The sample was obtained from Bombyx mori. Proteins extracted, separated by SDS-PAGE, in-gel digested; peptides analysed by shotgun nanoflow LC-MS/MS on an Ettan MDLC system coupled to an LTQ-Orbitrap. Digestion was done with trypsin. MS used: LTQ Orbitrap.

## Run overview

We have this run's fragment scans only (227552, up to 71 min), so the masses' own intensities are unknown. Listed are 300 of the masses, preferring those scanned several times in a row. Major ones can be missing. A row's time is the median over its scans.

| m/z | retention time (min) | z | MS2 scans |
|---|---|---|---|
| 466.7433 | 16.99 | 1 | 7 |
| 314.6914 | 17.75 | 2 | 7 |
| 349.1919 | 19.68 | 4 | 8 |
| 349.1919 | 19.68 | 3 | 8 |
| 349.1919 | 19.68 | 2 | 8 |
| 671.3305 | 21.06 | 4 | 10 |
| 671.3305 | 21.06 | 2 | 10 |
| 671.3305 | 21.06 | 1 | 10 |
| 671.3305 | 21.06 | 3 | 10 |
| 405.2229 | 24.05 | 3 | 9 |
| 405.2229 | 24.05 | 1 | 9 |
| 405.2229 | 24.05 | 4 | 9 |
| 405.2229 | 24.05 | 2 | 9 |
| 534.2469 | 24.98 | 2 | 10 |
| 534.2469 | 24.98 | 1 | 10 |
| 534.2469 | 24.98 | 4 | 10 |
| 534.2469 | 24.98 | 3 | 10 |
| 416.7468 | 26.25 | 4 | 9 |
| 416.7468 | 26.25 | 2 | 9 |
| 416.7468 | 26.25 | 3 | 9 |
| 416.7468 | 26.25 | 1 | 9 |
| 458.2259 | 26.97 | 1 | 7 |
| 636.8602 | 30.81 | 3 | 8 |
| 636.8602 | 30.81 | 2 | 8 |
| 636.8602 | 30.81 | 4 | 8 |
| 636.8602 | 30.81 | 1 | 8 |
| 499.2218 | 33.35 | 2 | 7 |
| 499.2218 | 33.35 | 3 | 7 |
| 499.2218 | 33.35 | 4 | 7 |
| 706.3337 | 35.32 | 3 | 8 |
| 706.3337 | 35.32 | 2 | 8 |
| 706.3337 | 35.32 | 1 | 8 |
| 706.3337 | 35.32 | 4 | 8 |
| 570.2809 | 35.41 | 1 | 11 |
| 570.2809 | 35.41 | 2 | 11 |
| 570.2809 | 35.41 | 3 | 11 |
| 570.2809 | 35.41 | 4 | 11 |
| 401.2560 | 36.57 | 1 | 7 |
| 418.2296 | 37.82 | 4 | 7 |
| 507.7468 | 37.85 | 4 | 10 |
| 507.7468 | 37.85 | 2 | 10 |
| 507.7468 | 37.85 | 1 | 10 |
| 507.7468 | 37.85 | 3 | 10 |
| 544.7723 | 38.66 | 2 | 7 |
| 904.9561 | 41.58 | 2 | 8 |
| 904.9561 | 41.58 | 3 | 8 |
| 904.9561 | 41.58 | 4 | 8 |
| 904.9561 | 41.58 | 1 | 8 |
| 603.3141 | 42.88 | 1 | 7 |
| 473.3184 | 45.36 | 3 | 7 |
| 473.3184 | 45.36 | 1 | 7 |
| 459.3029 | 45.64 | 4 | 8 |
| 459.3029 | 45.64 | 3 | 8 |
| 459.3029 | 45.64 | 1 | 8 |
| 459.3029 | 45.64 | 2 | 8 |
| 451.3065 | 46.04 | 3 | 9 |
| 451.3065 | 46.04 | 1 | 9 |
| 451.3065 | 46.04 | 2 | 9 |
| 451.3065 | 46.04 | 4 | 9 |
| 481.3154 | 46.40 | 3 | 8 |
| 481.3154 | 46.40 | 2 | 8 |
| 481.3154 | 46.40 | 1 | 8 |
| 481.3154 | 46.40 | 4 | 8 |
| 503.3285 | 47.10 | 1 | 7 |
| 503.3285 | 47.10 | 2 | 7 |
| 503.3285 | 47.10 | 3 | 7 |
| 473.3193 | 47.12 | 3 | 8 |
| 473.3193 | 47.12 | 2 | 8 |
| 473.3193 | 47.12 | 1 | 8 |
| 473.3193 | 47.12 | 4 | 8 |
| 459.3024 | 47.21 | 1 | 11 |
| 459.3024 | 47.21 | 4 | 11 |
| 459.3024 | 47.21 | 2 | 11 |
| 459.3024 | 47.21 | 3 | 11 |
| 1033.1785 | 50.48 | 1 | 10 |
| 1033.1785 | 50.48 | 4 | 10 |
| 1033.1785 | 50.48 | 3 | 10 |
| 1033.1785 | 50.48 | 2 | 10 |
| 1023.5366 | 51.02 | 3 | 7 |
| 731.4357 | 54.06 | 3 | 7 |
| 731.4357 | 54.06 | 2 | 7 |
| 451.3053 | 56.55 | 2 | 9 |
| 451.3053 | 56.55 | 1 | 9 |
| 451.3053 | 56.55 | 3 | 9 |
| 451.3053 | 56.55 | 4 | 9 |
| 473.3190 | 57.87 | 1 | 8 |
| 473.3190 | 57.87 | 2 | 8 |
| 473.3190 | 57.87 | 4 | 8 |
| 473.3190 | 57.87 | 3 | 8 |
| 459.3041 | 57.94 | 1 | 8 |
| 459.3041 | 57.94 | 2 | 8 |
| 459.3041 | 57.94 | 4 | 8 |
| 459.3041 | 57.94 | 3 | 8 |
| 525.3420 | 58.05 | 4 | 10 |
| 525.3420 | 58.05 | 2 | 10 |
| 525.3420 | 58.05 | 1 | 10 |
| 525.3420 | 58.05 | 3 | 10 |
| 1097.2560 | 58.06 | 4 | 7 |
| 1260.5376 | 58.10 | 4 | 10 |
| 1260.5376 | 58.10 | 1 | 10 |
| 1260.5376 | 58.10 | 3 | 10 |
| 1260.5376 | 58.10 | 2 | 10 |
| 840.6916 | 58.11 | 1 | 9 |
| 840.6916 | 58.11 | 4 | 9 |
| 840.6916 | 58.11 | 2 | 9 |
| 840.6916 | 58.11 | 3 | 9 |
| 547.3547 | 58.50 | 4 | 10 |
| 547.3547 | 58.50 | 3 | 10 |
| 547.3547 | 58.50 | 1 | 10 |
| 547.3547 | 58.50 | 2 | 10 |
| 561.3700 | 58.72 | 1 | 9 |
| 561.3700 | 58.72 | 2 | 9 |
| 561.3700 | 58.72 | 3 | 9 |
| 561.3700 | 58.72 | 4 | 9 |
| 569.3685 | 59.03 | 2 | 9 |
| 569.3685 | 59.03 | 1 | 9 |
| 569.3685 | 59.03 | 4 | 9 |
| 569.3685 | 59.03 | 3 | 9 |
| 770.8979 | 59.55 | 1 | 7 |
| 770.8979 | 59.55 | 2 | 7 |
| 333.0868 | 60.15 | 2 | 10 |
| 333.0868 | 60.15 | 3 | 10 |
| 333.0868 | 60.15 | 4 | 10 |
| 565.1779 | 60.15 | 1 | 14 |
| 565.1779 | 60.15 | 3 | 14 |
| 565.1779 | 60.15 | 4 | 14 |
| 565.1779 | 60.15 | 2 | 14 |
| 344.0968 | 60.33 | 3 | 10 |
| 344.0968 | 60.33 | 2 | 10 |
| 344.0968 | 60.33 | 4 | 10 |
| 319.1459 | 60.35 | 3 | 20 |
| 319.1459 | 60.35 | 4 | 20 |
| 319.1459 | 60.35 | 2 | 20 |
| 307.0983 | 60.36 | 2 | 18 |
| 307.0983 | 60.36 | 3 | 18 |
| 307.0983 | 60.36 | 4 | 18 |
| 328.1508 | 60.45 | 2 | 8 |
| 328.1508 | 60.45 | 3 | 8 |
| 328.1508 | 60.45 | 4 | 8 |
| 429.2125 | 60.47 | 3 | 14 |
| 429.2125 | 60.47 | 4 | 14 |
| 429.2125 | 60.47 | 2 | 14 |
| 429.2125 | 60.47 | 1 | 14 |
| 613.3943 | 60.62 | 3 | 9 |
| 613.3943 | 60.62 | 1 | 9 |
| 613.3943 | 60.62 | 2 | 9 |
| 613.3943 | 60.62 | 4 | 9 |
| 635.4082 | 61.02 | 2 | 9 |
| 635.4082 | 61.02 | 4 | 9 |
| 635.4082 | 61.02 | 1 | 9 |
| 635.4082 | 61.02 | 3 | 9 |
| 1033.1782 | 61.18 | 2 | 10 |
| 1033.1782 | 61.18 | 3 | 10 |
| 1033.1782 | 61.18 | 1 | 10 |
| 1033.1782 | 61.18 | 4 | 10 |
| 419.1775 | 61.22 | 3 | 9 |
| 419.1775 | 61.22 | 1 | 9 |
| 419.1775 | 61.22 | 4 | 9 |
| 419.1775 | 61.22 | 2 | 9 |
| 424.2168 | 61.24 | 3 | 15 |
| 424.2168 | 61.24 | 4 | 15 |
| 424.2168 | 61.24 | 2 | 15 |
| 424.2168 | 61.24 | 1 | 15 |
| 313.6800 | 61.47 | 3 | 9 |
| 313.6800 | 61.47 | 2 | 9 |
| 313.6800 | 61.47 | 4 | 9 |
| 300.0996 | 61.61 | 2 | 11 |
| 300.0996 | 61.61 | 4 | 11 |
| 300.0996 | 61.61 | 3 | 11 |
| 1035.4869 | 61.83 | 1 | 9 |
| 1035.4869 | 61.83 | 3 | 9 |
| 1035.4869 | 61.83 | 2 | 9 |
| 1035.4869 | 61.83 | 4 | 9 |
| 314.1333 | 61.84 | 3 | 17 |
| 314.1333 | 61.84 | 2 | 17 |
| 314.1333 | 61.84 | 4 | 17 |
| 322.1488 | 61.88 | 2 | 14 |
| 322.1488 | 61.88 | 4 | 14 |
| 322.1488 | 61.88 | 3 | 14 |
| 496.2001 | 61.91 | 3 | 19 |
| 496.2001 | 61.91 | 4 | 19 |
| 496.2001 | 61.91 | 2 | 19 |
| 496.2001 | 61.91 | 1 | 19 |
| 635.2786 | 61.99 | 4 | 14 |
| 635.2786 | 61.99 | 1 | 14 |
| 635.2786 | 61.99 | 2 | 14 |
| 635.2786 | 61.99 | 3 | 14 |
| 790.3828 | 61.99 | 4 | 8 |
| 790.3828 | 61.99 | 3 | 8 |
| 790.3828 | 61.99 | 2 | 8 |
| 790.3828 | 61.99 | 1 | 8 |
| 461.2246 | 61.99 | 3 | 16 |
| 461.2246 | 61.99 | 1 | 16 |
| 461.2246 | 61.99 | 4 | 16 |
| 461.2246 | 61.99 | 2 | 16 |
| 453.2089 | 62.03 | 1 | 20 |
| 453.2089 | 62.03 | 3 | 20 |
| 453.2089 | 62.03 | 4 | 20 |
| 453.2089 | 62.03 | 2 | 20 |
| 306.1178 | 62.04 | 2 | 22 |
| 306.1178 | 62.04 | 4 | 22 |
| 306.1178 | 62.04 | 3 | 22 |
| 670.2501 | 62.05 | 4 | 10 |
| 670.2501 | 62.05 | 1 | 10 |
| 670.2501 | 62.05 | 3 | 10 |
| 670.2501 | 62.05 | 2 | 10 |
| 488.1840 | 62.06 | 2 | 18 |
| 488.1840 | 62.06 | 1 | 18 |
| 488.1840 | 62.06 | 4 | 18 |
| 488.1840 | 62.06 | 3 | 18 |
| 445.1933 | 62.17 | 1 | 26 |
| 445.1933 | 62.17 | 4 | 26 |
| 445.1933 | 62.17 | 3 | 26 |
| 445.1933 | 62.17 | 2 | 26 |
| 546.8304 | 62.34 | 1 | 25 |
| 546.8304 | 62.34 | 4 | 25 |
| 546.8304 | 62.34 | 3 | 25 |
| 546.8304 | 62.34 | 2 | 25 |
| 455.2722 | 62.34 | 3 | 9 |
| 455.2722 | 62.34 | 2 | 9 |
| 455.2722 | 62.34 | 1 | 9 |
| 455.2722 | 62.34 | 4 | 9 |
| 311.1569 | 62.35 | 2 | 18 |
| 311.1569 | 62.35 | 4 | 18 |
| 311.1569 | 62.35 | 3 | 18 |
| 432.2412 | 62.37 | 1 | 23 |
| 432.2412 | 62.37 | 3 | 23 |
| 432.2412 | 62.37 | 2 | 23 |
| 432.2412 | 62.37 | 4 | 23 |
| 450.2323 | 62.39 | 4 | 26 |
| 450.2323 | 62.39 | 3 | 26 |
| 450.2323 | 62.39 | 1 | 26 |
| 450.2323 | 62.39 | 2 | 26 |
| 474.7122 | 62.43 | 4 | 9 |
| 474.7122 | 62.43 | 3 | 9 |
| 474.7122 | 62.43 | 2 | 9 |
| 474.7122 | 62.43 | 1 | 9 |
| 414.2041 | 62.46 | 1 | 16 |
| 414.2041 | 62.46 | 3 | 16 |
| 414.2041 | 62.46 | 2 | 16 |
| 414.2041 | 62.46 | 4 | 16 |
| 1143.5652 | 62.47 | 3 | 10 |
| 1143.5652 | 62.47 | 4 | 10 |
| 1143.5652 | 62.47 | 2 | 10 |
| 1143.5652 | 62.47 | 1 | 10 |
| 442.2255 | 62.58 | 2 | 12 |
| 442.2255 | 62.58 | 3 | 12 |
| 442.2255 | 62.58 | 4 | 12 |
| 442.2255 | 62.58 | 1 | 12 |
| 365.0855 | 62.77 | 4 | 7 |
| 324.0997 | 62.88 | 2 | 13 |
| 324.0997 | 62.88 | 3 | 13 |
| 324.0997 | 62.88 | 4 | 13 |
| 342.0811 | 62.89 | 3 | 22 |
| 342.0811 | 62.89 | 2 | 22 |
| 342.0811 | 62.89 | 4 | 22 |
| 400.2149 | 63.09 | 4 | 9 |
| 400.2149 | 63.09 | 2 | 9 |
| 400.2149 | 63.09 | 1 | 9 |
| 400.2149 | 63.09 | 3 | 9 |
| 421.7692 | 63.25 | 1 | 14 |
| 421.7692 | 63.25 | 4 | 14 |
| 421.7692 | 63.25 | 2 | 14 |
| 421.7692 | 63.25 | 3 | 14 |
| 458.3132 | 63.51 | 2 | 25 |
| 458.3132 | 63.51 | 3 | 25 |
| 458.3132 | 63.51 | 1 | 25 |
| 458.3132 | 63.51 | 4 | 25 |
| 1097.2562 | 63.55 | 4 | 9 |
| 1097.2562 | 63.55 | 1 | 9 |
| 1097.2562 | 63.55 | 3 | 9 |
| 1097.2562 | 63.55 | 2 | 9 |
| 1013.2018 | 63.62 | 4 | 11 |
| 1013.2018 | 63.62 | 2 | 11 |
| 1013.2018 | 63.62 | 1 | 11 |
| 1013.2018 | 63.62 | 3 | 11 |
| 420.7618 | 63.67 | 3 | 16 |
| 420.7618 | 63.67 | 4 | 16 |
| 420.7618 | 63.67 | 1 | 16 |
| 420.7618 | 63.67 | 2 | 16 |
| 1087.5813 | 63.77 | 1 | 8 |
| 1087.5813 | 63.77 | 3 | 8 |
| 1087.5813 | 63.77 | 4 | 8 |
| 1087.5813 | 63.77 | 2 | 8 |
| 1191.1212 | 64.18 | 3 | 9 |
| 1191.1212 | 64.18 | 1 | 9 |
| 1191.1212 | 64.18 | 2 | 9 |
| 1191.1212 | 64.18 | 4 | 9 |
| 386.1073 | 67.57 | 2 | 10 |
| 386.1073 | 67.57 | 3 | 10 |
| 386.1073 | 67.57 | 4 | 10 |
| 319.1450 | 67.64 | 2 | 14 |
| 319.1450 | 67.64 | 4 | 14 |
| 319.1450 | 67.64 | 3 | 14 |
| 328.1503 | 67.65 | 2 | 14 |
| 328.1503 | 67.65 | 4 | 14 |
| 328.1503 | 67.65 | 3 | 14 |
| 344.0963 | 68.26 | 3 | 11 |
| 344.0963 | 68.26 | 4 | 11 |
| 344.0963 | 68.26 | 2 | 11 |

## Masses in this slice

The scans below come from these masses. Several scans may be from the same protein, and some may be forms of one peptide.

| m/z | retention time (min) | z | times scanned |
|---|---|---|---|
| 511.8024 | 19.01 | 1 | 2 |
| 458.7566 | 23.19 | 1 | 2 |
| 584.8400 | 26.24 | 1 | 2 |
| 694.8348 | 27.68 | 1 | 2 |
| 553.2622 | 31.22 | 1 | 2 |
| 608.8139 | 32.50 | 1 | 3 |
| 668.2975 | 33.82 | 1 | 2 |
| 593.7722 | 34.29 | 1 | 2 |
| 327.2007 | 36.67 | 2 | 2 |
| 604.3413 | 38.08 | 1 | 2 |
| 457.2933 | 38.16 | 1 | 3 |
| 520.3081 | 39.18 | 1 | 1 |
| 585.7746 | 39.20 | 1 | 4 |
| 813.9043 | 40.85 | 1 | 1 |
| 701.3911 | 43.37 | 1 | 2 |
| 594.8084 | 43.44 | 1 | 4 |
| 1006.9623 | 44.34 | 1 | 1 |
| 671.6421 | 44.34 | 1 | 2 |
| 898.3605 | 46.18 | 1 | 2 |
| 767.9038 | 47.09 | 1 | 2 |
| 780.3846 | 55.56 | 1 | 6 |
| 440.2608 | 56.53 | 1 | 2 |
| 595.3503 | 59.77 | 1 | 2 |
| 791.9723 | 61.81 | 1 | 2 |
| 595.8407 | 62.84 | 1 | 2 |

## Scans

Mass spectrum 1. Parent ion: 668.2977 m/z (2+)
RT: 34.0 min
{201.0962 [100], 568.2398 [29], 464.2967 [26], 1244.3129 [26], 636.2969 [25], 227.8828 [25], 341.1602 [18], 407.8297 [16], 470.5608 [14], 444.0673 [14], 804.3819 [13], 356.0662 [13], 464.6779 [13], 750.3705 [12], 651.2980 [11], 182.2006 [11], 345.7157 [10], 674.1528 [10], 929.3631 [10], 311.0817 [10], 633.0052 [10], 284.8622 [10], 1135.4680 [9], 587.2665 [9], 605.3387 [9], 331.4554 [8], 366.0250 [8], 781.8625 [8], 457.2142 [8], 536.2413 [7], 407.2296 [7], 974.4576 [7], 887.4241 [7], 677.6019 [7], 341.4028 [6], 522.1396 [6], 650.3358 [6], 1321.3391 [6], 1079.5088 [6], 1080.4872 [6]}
Peak identities: {"y3": 407.2296, "y9-CH4SO++": 536.2413, "y9++": 568.2398, "precursor-CH4SO++": 636.2969, "y5": 651.2980, "y6": 750.3705, "y7": 887.4241, "b8": 929.3631, "y8": 974.4576, "y9": 1135.4680}
Hits:
* TVC[+58.0055]SHVEN[+0.9840]M[+15.9949]IK | high
From: Large ribosomal subunit protein uL6 (RpL9, Q5UAT1)

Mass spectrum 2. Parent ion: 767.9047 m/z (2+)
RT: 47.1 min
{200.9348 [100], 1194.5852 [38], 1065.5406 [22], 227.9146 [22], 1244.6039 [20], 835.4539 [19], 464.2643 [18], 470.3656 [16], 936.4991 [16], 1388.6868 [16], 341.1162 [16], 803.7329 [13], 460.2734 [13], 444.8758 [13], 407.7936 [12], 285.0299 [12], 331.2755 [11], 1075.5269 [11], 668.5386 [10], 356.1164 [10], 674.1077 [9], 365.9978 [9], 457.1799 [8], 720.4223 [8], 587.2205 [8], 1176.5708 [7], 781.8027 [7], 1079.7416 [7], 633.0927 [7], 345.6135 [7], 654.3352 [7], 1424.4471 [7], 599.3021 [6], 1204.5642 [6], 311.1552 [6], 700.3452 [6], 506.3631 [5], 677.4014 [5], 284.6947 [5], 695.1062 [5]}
Peak identities: {"y4": 460.2734, "b6": 599.3021, "y11++": 654.3352, "b7": 700.3452, "y6": 720.4223, "y7": 835.4539, "y8": 936.4991, "y9": 1065.5406, "b10": 1075.5269, "y10-H2O": 1176.5708, "y10": 1194.5852, "b11": 1204.5642, "b13": 1388.6868}
Hits:
* GGLIQ[+0.9840]ETDFLQ[+0.9840]ALK | very high
From: D-3-phosphoglycerate dehydrogenase (bmphgdh, H9JRZ9)

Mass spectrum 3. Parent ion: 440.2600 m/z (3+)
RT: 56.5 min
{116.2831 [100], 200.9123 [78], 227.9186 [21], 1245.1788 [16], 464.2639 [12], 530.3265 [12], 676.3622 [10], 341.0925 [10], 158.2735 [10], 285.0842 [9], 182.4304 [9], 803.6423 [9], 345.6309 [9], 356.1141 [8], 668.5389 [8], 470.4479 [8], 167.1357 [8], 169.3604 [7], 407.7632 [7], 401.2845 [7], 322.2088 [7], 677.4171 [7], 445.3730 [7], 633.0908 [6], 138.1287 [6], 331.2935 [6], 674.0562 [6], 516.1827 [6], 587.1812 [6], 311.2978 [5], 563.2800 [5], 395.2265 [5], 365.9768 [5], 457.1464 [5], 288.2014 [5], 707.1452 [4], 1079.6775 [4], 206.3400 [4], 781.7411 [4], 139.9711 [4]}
Peak identities: {"y2": 288.2014, "y5++": 322.2088, "b7++": 395.2265, "y3": 401.2845, "y4": 530.3265, "b5": 563.2800, "b6": 676.3622}
Hits:
* KSAEFLLQ[+0.9840]LLR | moderate
From: Large ribosomal subunit protein uL22 (RpL17, Q5UAS2), if the peptide is right

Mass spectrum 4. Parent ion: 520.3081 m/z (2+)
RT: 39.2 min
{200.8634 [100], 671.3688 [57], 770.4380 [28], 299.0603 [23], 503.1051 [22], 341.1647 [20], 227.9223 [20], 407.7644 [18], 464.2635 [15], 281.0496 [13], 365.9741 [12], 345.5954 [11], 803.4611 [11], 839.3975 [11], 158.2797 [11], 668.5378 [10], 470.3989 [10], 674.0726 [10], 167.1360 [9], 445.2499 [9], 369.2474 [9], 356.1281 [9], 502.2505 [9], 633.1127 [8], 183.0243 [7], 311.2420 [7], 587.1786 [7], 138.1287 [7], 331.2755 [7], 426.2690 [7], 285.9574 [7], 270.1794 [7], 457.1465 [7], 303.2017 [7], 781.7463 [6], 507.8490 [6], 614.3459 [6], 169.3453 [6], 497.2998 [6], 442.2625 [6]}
Peak identities: {"b3": 270.1794, "y3": 303.2017, "b4": 369.2474, "b5": 426.2690, "y9++": 442.2625, "y6": 614.3459, "y7": 671.3688, "y8": 770.4380}
Hits:
* VGIVGVPN[+0.9840]VGK | high
From: Obg-like ATPase 1 (732871, Q1HQC4)

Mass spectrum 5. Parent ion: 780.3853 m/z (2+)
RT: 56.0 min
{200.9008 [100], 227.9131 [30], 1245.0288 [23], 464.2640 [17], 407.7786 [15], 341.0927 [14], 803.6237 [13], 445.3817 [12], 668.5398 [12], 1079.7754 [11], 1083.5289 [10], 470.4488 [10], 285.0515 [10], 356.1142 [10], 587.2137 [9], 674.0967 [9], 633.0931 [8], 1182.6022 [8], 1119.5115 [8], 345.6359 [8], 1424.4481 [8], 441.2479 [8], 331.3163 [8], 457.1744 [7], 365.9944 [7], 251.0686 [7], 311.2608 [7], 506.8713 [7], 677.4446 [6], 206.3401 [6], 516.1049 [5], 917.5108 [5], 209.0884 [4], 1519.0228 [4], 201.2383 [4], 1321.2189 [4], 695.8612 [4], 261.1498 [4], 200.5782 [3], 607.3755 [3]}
Peak identities: {"y3": 441.2479, "y9": 1083.5289, "b10": 1119.5115, "y10": 1182.6022}
Hits:
* N[+0.9840]YVVEDGDIIFFK | very low
From: Obg-like ATPase 1 (732871, Q1HQC4), if the peptide is right

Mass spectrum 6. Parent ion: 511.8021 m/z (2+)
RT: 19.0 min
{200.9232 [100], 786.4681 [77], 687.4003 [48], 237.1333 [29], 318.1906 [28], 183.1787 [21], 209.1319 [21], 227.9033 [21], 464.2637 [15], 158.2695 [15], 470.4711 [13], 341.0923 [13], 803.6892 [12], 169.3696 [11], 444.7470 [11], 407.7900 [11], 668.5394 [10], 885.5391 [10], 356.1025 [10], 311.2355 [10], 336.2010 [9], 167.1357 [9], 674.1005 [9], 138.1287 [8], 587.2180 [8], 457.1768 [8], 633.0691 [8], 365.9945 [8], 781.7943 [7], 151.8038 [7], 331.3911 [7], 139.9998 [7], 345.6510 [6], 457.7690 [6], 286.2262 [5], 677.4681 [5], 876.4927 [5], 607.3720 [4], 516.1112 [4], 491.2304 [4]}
Peak identities: {"b2": 237.1333, "b3-H2O": 318.1906, "b3": 336.2010, "y7": 687.4003, "y8": 786.4681, "b9": 876.4927, "y9": 885.5391}
Hits:
* HVVPASTALK | moderate
From: D-3-phosphoglycerate dehydrogenase (bmphgdh, H9JRZ9), if the peptide is right

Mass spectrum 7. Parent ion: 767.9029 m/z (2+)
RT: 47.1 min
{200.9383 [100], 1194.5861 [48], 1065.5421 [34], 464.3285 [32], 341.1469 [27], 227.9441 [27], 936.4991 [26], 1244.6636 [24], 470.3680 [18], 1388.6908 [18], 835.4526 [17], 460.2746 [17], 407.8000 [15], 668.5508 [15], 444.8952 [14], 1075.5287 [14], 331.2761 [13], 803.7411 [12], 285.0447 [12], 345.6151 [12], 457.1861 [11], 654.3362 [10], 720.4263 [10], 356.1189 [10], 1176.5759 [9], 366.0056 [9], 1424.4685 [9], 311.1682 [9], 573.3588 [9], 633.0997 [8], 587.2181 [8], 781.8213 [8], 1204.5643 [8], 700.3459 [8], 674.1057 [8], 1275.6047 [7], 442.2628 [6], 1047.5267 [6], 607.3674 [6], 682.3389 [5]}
Same precursor as scan 2 and at about the same time. The peaks in common include that scan's b13, y4, y6, y7, y8, y9, y10 and y11++.
Peak identities: {"y4-H2O": 442.2628, "y4": 460.2746, "y5": 573.3588, "y11++": 654.3362, "b7-H2O": 682.3389, "b7": 700.3459, "y6": 720.4263, "y7": 835.4526, "y8": 936.4991, "y9-H2O": 1047.5267, "y9": 1065.5421, "b10": 1075.5287, "y10-H2O": 1176.5759, "y10": 1194.5861, "b11": 1204.5643, "b12": 1275.6047, "b13": 1388.6908}
Hits:
* GGLIQ[+0.9840]ETDFLQ[+0.9840]ALK | very high
From: D-3-phosphoglycerate dehydrogenase (bmphgdh, H9JRZ9)

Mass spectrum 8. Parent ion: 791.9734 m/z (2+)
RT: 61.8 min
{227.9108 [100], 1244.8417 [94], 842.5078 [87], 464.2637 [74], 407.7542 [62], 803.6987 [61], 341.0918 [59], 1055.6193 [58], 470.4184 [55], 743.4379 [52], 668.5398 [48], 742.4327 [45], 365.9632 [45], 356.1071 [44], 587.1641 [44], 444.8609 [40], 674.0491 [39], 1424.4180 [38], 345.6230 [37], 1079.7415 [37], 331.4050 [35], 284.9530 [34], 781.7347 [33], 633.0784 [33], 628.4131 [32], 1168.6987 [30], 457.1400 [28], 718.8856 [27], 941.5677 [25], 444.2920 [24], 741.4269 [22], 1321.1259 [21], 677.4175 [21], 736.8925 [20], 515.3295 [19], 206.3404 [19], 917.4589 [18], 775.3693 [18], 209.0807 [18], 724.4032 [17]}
Peak identities: {"y4": 444.2920, "y5": 515.3295, "y6": 628.4131, "b7-NH3": 724.4032, "b7": 741.4269, "y14++": 742.4327, "y7": 743.4379, "y8": 842.5078, "y9": 941.5677, "y10": 1055.6193, "y11": 1168.6987}
Hits:
* VPAFLNVVDIAGLVR | high
From: Obg-like ATPase 1 (732871, Q1HQC4)

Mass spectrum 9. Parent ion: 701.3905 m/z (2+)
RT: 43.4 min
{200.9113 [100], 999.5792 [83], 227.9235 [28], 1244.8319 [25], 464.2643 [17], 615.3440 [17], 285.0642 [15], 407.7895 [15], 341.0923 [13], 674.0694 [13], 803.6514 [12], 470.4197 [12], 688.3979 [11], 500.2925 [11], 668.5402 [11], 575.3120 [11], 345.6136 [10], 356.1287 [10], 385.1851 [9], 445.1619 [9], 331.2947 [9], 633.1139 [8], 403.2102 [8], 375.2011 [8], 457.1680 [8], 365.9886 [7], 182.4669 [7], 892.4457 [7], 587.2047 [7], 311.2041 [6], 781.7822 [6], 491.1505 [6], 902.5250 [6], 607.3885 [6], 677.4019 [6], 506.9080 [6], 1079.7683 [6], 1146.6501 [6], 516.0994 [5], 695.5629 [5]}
Peak identities: {"b4-H2O": 385.1851, "y9++": 500.2925, "y5": 575.3120, "y11-H2O++": 615.3440, "y6": 688.3979, "y8": 902.5250, "y9": 999.5792, "y10": 1146.6501}
Hits:
* PGTFPTLLAEVTR | high
From: D-3-phosphoglycerate dehydrogenase (bmphgdh, H9JRZ9)

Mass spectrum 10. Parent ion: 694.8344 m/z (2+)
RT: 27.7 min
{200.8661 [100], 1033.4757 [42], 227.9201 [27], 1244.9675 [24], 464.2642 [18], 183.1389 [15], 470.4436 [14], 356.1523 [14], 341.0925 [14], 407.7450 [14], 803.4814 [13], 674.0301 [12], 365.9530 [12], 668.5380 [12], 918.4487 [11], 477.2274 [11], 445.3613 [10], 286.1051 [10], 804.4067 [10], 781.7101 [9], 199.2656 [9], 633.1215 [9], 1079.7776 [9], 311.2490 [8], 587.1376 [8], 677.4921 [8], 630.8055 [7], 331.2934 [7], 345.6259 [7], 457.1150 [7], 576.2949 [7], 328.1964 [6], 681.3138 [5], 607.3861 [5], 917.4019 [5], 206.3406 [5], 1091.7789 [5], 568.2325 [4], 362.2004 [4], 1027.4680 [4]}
Peak identities: {"y4": 362.2004, "y5": 477.2274, "b7-NH3": 568.2325, "y6": 576.2949, "y13++": 630.8055, "b8-NH3": 681.3138, "y8": 804.4067, "y9": 918.4487, "b11": 1027.4680, "y10": 1033.4757}
Hits:
* AGAGVDNIDVDSAGK | very high
From: D-3-phosphoglycerate dehydrogenase (bmphgdh, H9JRZ9)

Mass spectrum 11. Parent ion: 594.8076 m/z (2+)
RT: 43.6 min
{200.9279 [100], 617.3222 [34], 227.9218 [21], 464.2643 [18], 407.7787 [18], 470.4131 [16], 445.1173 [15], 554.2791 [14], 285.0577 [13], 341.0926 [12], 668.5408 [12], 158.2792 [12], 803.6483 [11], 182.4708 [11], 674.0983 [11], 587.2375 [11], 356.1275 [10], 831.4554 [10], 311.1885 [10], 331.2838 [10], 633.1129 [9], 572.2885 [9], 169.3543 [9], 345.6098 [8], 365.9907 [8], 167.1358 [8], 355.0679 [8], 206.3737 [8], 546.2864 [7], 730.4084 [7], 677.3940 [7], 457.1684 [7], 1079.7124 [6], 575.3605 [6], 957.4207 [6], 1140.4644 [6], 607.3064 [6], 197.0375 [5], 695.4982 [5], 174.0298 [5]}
Peak identities: {"y4": 546.2864, "b5-H2O": 554.2791, "b5": 572.2885, "y5": 617.3222, "y6": 730.4084, "y7": 831.4554}
Hits:
* DLETIAEELR | high
From: Obg-like ATPase 1 (732871, Q1HQC4)

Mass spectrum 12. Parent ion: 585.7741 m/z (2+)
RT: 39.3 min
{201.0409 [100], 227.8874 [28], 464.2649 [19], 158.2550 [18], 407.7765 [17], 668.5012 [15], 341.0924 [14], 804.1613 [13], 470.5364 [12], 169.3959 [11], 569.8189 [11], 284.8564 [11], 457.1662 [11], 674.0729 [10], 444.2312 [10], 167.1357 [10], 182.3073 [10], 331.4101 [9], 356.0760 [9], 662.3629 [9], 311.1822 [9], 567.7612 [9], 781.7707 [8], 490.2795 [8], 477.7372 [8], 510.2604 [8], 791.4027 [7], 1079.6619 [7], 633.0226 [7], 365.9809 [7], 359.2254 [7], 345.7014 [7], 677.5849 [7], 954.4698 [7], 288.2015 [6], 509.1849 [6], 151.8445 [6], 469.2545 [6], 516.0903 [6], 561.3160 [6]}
Peak identities: {"y2": 288.2015, "y8++": 477.7372, "y4": 490.2795, "b4": 509.1849, "y5": 561.3160, "y6": 662.3629, "y7": 791.4027, "y8": 954.4698}
Hits:
* N[+0.9840]TYETAMAIR | high
From: Large ribosomal subunit protein uL22 (RpL17, Q5UAS2)

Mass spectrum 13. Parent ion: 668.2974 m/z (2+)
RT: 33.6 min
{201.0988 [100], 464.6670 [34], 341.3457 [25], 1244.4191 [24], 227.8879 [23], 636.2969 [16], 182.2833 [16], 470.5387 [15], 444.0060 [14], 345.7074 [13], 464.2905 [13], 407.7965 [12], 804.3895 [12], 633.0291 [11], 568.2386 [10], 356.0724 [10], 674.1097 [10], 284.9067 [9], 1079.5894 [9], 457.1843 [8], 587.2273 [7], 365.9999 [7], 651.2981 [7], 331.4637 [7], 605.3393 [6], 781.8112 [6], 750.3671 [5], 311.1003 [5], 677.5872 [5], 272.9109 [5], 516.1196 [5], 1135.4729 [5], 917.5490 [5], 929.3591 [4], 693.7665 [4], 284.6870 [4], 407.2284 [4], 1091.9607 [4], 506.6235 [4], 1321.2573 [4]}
The same precursor as scan 1 and at about the same time. Recurring here: scan 1's b8, y3, y5, y6, y9 and y9++.
Peak identities: {"y3": 407.2284, "y9++": 568.2386, "precursor-CH4SO++": 636.2969, "y5": 651.2981, "y6": 750.3671, "b8": 929.3591, "y9": 1135.4729}
Hits:
* TVC[+58.0055]SHVEN[+0.9840]M[+15.9949]IK | moderate
From: Large ribosomal subunit protein uL6 (RpL9, Q5UAT1), if the peptide is right

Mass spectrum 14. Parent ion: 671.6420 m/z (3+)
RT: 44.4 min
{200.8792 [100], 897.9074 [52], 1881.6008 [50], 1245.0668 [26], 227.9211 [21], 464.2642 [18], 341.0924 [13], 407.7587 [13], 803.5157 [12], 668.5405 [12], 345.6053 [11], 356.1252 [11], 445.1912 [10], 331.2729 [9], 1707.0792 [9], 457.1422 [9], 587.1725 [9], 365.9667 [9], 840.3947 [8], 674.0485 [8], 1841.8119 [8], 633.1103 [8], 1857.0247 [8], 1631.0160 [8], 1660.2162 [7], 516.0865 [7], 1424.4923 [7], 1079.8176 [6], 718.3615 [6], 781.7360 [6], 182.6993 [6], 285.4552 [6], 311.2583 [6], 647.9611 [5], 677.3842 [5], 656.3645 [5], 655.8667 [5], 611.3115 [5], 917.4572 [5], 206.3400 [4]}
Peak identities: {"y11++": 611.3115, "y17+++": 647.9611, "y13++": 718.3615, "y15++": 840.3947, "y16++": 897.9074}
Hits:
* AFDDEDVIHVDGDVN[+0.9840]PVR | low
From: Obg-like ATPase 1 (732871, Q1HQC4), if the peptide is right

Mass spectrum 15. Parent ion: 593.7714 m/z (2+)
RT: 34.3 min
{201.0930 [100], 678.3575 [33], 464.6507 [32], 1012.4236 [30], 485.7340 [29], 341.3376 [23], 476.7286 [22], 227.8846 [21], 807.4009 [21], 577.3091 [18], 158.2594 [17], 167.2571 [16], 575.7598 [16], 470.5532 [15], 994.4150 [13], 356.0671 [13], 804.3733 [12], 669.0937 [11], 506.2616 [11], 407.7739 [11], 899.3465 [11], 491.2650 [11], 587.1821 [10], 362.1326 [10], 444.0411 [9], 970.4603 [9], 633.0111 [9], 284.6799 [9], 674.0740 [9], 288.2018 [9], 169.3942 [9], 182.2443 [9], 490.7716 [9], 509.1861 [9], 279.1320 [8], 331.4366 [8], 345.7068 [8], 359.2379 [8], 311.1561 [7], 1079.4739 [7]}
Against scan 12, this peptide measures about 15.99 Da heavier. The peaks in common include that scan's b4 and y2. Moved by the same mass, divided by the ion's charge: that scan's y5 to 577.3091, y6 to 678.3575, y7 to 807.4009, y8 to 970.4603, y8++ to 485.7340.
Peak identities: {"y2": 288.2018, "y3": 359.2379, "b3-H2O": 362.1326, "y8-H2O++": 476.7286, "y8++": 485.7340, "b4": 509.1861, "y5": 577.3091, "y6": 678.3575, "y7": 807.4009, "b8": 899.3465, "y8": 970.4603, "b9-H2O": 994.4150, "b9": 1012.4236}
Hits:
* N[+0.9840]TYETAM[+15.9949]AIR | very high
From: Large ribosomal subunit protein uL22 (RpL17, Q5UAS2)

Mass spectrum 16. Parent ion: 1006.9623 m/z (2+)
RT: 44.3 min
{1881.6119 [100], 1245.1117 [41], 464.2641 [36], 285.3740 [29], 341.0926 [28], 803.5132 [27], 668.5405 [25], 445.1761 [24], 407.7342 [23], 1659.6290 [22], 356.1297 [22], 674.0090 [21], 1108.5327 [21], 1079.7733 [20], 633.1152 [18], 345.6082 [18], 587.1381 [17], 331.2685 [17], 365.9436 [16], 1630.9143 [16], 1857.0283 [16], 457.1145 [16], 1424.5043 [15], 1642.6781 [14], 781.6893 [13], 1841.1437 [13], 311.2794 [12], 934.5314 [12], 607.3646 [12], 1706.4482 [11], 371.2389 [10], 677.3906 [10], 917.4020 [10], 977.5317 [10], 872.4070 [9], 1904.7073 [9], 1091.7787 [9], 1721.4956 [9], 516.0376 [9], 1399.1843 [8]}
Peak identities: nothing assigned
Hits: no peptide assigned

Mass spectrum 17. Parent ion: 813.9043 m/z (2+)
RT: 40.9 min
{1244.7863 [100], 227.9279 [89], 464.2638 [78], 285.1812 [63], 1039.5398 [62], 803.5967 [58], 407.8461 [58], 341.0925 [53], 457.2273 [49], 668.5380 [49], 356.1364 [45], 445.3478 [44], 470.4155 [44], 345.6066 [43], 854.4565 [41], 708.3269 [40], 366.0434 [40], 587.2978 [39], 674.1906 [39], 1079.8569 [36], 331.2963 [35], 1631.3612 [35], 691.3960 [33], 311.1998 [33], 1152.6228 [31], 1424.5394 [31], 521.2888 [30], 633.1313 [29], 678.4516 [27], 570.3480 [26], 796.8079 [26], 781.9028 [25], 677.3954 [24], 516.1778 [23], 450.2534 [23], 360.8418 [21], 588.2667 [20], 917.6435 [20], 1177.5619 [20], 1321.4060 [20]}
Peak identities: {"y4": 450.2534, "y5": 521.2888, "b5": 588.2667, "y7": 691.3960, "y8": 854.4565, "y10": 1039.5398, "y11": 1152.6228, "b11": 1177.5619}
Hits:
* C[+58.0055]AELLNAYGIATTTK | high
From: D-3-phosphoglycerate dehydrogenase (bmphgdh, H9JRZ9)

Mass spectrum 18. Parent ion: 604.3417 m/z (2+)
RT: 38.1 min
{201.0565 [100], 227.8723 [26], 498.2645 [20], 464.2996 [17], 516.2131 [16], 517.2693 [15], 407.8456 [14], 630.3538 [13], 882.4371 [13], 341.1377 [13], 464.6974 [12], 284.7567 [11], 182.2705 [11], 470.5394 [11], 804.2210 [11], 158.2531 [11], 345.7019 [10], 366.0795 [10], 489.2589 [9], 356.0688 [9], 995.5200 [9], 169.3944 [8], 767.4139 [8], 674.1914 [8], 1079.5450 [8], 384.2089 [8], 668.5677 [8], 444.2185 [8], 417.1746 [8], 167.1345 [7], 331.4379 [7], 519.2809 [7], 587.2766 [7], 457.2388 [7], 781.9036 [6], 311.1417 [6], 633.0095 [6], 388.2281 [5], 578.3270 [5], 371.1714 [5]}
Peak identities: {"y6++": 384.2089, "y3": 388.2281, "y8-H2O++": 489.2589, "y8++": 498.2645, "y4": 517.2693, "b5": 578.3270, "y5": 630.3538, "y6": 767.4139, "y7": 882.4371, "y8": 995.5200}
Hits:
* LVIDHIQ[+0.9840]VNR | high
From: Large ribosomal subunit protein uL22 (RpL17, Q5UAS2)

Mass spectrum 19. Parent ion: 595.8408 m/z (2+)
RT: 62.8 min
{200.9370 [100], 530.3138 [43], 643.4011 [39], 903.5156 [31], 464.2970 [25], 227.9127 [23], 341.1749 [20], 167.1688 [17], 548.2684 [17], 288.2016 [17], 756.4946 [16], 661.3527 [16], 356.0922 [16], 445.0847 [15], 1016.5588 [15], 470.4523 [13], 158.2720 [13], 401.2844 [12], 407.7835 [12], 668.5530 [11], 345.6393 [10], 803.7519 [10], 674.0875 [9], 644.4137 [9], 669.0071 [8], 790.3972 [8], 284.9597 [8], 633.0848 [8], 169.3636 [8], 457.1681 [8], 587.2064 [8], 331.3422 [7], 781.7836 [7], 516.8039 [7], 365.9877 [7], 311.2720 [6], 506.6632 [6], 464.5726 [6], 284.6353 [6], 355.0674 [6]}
Peak identities: {"y2": 288.2016, "y3": 401.2844, "y8++": 516.8039, "b5": 548.2684, "b6": 661.3527, "y6": 756.4946, "b7": 790.3972, "b9": 1016.5588}
Hits:
* SAEFLLQ[+0.9840]LLR | very high
From: Large ribosomal subunit protein uL22 (RpL17, Q5UAS2)

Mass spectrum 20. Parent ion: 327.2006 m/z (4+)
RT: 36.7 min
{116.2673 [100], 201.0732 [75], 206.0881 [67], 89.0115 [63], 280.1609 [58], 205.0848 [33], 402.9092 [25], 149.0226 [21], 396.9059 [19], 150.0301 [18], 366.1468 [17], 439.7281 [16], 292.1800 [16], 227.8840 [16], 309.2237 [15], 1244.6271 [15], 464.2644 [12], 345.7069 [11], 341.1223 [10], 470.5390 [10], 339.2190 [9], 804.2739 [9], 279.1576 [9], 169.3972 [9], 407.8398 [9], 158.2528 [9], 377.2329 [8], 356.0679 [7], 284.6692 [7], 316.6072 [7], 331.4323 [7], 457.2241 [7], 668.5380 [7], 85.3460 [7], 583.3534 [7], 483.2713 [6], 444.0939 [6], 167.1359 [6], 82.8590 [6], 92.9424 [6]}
Peak identities: {"y5++": 292.1800, "y7++": 377.2329, "y11+++": 402.9092, "y9++": 483.2713, "y5": 583.3534}
Hits:
* VKIPDGLTVHVK | high
From: Large ribosomal subunit protein uL6 (RpL9, Q5UAT1)

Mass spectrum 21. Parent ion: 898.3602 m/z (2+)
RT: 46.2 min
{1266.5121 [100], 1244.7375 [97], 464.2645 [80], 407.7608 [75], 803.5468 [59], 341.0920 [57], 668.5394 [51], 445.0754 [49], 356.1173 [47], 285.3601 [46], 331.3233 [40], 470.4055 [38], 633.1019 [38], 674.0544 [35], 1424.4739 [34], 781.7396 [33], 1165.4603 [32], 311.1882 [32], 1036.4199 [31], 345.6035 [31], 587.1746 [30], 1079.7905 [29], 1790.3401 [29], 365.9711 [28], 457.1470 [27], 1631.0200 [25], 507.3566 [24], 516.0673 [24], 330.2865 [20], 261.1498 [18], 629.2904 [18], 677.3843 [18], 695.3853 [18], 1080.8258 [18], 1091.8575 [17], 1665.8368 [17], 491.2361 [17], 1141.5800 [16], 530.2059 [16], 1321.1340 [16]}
Peak identities: {"b5": 530.2059, "y5": 629.2904, "y8": 1036.4199, "y9": 1165.4603, "y10": 1266.5121}
Hits:
* N[+0.9840]ADDITQ[+0.9840]DEYGDFYK | moderate
From: Heat shock protein 83 (Hsp83, Q9BLC5), if the peptide is right

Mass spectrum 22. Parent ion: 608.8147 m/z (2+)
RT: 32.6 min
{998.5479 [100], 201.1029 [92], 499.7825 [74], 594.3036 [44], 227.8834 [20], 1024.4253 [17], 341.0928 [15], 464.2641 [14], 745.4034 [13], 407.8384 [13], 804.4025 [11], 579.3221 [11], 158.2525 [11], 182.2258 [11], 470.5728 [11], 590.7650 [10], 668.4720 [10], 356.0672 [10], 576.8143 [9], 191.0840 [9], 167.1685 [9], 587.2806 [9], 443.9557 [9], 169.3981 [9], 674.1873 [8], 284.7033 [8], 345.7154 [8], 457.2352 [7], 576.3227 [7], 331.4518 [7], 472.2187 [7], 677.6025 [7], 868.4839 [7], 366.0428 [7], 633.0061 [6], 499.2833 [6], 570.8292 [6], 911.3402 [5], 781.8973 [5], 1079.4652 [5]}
Peak identities: nothing assigned
Hits: none found

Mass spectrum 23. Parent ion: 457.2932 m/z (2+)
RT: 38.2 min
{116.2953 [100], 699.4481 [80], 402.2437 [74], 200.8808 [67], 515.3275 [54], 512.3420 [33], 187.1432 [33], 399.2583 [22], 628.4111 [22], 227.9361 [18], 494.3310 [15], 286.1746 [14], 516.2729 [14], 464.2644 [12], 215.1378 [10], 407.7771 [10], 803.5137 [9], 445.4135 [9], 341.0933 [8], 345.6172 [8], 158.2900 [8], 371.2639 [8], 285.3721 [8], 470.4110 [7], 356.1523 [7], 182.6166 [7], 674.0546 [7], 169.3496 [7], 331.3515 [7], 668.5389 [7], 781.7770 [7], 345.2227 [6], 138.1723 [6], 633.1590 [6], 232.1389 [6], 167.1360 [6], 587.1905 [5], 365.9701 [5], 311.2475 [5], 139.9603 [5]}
Peak identities: {"a2": 187.1432, "b2": 215.1378, "y2": 232.1389, "b3": 286.1746, "y3": 345.2227, "a4": 371.2639, "b4": 399.2583, "y4": 402.2437, "b5-H2O": 494.3310, "b5": 512.3420, "y5": 515.3275, "y6": 628.4111, "y7": 699.4481}
Hits:
* TLAILGLGR | very high
From: D-3-phosphoglycerate dehydrogenase (bmphgdh, H9JRZ9)

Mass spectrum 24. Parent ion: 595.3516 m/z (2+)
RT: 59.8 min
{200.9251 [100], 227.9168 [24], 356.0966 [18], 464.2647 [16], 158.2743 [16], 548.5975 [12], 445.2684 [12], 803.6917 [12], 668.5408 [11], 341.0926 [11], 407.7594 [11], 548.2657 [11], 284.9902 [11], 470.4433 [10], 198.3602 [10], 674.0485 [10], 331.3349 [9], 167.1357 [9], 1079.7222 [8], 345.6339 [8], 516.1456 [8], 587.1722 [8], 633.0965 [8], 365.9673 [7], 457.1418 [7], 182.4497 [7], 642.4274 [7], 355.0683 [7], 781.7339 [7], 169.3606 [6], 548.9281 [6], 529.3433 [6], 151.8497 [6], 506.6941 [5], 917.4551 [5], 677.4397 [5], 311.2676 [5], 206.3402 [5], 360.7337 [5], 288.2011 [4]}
Peak identities: {"y2": 288.2011, "y4": 529.3433, "b5": 548.2657, "y5": 642.4274}
Hits:
* SAEFLLQLLR | high
From: Large ribosomal subunit protein uL22 (RpL17, Q5UAS2)

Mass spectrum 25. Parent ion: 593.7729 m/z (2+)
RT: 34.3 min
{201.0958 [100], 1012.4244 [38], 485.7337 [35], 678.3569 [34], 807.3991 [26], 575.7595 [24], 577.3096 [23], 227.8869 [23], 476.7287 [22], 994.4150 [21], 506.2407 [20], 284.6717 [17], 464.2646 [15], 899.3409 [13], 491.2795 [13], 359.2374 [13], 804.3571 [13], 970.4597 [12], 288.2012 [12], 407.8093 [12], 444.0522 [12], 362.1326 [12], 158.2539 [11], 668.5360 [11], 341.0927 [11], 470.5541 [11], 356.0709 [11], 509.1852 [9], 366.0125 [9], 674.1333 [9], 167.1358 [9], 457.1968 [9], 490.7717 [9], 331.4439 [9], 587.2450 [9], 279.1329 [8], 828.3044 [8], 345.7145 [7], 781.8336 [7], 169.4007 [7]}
Same precursor as scan 15 and at about the same time. Recurring here: scan 15's b9, y2, y3, y5, y6, y7, y8 and y8++.
Peak identities: {"y2": 288.2012, "y3": 359.2374, "b3-H2O": 362.1326, "y8-H2O++": 476.7287, "y8++": 485.7337, "b4": 509.1852, "y5": 577.3096, "y6": 678.3569, "y7": 807.3991, "b7": 828.3044, "b8": 899.3409, "y8": 970.4597, "b9-H2O": 994.4150, "b9": 1012.4244}
Hits:
* N[+0.9840]TYETAM[+15.9949]AIR | very high
From: Large ribosomal subunit protein uL22 (RpL17, Q5UAS2)

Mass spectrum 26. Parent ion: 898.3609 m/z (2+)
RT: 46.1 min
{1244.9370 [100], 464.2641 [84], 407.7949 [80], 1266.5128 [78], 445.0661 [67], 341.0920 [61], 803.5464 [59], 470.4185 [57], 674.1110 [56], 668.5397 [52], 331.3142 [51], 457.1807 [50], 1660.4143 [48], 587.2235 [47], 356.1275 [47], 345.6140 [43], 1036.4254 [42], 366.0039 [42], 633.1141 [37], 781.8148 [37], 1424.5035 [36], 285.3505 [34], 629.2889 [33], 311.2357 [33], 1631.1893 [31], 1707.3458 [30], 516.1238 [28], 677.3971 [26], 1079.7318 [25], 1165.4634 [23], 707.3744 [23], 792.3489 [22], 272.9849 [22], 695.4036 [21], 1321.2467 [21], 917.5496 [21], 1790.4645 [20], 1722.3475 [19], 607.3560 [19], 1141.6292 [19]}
Peak identities: {"y5": 629.2889, "y6": 792.3489, "y8": 1036.4254, "y9": 1165.4634, "y10": 1266.5128}
Hits:
* N[+0.9840]ADDITQ[+0.9840]DEYGDFYK | moderate
From: Heat shock protein 83 (Hsp83, Q9BLC5), if the peptide is right

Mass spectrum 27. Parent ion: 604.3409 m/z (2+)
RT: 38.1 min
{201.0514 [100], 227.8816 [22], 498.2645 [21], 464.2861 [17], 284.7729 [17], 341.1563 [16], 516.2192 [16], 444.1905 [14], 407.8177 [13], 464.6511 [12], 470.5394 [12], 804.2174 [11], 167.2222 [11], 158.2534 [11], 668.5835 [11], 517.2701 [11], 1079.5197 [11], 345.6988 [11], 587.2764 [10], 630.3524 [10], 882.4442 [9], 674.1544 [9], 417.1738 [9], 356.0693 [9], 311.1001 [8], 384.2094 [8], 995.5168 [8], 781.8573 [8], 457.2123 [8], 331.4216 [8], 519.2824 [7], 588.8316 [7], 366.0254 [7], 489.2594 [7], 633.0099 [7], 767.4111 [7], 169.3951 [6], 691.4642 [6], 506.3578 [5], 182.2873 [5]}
The same precursor as scan 18 and at about the same time. Shared peaks include that scan's y4, y5, y6, y6++, y7, y8 and y8++.
Peak identities: {"y6++": 384.2094, "y8-H2O++": 489.2594, "y8++": 498.2645, "y4": 517.2701, "y5": 630.3524, "y6": 767.4111, "y7": 882.4442, "y8": 995.5168}
Hits:
* LVIDHIQ[+0.9840]VNR | moderate
* LVIDHIQVN[+0.9840]R | very low
The site of the modification is ambiguous.
From: Large ribosomal subunit protein uL22 (RpL17, Q5UAS2)

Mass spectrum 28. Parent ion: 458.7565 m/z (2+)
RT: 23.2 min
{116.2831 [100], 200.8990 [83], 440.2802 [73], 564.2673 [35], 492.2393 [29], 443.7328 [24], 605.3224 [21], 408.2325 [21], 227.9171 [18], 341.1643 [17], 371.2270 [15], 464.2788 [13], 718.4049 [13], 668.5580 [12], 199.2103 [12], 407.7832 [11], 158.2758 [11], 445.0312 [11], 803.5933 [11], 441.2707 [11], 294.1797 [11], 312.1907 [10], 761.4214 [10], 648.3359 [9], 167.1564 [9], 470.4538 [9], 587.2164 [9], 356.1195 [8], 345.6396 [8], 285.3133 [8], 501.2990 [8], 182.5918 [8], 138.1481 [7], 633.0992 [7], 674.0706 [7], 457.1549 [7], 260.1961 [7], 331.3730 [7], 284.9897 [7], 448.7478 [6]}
Peak identities: {"b3-H2O": 294.1797, "b3": 312.1907, "y7++": 408.2325, "y4": 492.2393, "y5": 605.3224, "y6": 718.4049}
Hits:
* TPLIESTR | high
From: D-3-phosphoglycerate dehydrogenase (bmphgdh, H9JRZ9)

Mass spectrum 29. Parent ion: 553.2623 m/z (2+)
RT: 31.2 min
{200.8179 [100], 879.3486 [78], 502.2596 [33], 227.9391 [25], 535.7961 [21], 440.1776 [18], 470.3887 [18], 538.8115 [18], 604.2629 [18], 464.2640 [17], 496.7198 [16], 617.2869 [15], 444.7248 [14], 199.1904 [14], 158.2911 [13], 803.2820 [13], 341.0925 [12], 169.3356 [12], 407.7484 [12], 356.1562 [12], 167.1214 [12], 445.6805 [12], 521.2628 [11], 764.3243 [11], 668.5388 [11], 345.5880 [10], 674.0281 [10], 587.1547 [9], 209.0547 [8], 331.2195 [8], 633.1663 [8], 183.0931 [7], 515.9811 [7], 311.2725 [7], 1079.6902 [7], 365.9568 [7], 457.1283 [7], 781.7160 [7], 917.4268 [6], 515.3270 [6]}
Peak identities: {"y7++": 440.1776, "y8++": 496.7198, "y4": 502.2596, "precursor-CH4SO++": 521.2628, "b5": 604.2629, "y5": 617.2869, "y6": 764.3243, "y7": 879.3486}
Hits:
* LLDM[+15.9949]DPTER | very high
From: Obg-like ATPase 1 (732871, Q1HQC4)

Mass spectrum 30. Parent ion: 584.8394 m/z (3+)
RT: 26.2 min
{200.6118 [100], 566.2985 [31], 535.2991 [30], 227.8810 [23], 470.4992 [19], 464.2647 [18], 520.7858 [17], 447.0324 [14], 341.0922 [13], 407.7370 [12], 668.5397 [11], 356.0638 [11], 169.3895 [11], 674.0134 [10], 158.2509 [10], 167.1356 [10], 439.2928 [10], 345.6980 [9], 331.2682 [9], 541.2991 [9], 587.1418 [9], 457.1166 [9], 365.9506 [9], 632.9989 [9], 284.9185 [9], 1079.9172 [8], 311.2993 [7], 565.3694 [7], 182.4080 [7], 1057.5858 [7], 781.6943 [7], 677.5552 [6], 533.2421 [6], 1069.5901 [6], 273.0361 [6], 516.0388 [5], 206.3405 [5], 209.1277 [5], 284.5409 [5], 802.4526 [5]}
Peak identities: nothing assigned
Hits: no reliable match

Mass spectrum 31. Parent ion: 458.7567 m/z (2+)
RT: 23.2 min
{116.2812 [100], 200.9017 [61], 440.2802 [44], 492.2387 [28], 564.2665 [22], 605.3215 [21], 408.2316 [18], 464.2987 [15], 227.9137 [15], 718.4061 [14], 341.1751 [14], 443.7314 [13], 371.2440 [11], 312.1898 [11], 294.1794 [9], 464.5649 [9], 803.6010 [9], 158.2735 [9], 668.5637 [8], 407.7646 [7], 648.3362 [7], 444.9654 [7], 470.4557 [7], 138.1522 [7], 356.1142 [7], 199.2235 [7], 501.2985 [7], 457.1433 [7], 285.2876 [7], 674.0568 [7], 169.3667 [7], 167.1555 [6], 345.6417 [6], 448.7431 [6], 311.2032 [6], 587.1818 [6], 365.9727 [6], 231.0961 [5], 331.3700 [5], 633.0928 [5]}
Same precursor as scan 28 and at about the same time. Shared peaks include scan 28's b3, y4, y5, y6 and y7++.
Peak identities: {"b3-H2O": 294.1794, "b3": 312.1898, "y7++": 408.2316, "y4": 492.2387, "y5": 605.3215, "y6": 718.4061}
Hits:
* TPLIESTR | very high
From: D-3-phosphoglycerate dehydrogenase (bmphgdh, H9JRZ9)

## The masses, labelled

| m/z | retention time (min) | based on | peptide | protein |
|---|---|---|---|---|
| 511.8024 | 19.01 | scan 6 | HVVPASTALK (uncertain) | bmphgdh, if the peptide is right |
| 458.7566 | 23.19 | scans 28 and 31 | TPLIESTR | bmphgdh |
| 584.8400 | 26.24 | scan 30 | not assigned | - |
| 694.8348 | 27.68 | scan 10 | AGAGVDNIDVDSAGK | bmphgdh |
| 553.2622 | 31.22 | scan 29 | LLDM[+15.9949]DPTER | Obg-like ATPase 1 (Q1HQC4) |
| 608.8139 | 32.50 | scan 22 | not assigned | - |
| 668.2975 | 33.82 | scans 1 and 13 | TVC[+58.0055]SHVEN[+0.9840]M[+15.9949]IK | RpL9 |
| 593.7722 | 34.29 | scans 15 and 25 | N[+0.9840]TYETAM[+15.9949]AIR | RpL17 |
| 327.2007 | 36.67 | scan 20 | VKIPDGLTVHVK | RpL9 |
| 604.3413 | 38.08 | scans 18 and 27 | LVIDHIQ[+0.9840]VNR | RpL17 |
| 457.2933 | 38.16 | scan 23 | TLAILGLGR | bmphgdh |
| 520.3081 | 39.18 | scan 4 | VGIVGVPN[+0.9840]VGK | Obg-like ATPase 1 (Q1HQC4) |
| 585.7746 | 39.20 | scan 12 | N[+0.9840]TYETAMAIR | RpL17 |
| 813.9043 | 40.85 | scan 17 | C[+58.0055]AELLNAYGIATTTK | bmphgdh |
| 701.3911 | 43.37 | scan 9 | PGTFPTLLAEVTR | bmphgdh |
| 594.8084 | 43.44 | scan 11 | DLETIAEELR | Obg-like ATPase 1 (Q1HQC4) |
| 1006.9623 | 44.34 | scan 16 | not assigned | - |
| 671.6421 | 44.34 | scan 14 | AFDDEDVIHVDGDVN[+0.9840]PVR (only a guess) | Obg-like ATPase 1 (Q1HQC4), if the peptide is right |
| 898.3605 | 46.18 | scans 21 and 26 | N[+0.9840]ADDITQ[+0.9840]DEYGDFYK (uncertain) | Hsp83, if the peptide is right |
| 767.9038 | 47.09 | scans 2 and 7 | GGLIQ[+0.9840]ETDFLQ[+0.9840]ALK | bmphgdh |
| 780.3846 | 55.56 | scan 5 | N[+0.9840]YVVEDGDIIFFK (only a guess) | Obg-like ATPase 1 (Q1HQC4), if the peptide is right |
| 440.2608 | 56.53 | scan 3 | KSAEFLLQ[+0.9840]LLR (uncertain) | RpL17, if the peptide is right |
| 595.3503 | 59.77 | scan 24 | SAEFLLQLLR | RpL17 |
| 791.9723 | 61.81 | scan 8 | VPAFLNVVDIAGLVR | Obg-like ATPase 1 (Q1HQC4) |
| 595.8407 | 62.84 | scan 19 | SAEFLLQ[+0.9840]LLR | RpL17 |

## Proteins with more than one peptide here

- Scans 1 and 20: 2 peptides of Large ribosomal subunit protein uL6 (RpL9, Q5UAT1). These scans cover residues 10-21 and 70-80 of its 190 residues. Scan 13 may belong here too.
- Scans 2, 7, 9, 10, 17, 23, 28 and 31: 6 peptides of D-3-phosphoglycerate dehydrogenase (bmphgdh, H9JRZ9). These scans cover residues 123-137, 180-194, 251-259, 311-318, 341-354 and 416-428 of its 432 residues. Scan 6 may belong here too.
- Scans 4, 8, 11 and 29: 4 peptides of Obg-like ATPase 1 (732871, Q1HQC4). These scans cover residues 24-34, 83-97, 143-152 and 269-277 of its 397 residues. Scans 5 and 14 may belong here too.
- Scans 12, 15, 18, 19, 24, 25 and 27: 3 peptides of Large ribosomal subunit protein uL22 (RpL17, Q5UAS2). These scans cover residues 28-37, 87-96 and 112-121 of its 187 residues. Scan 3 may belong here too.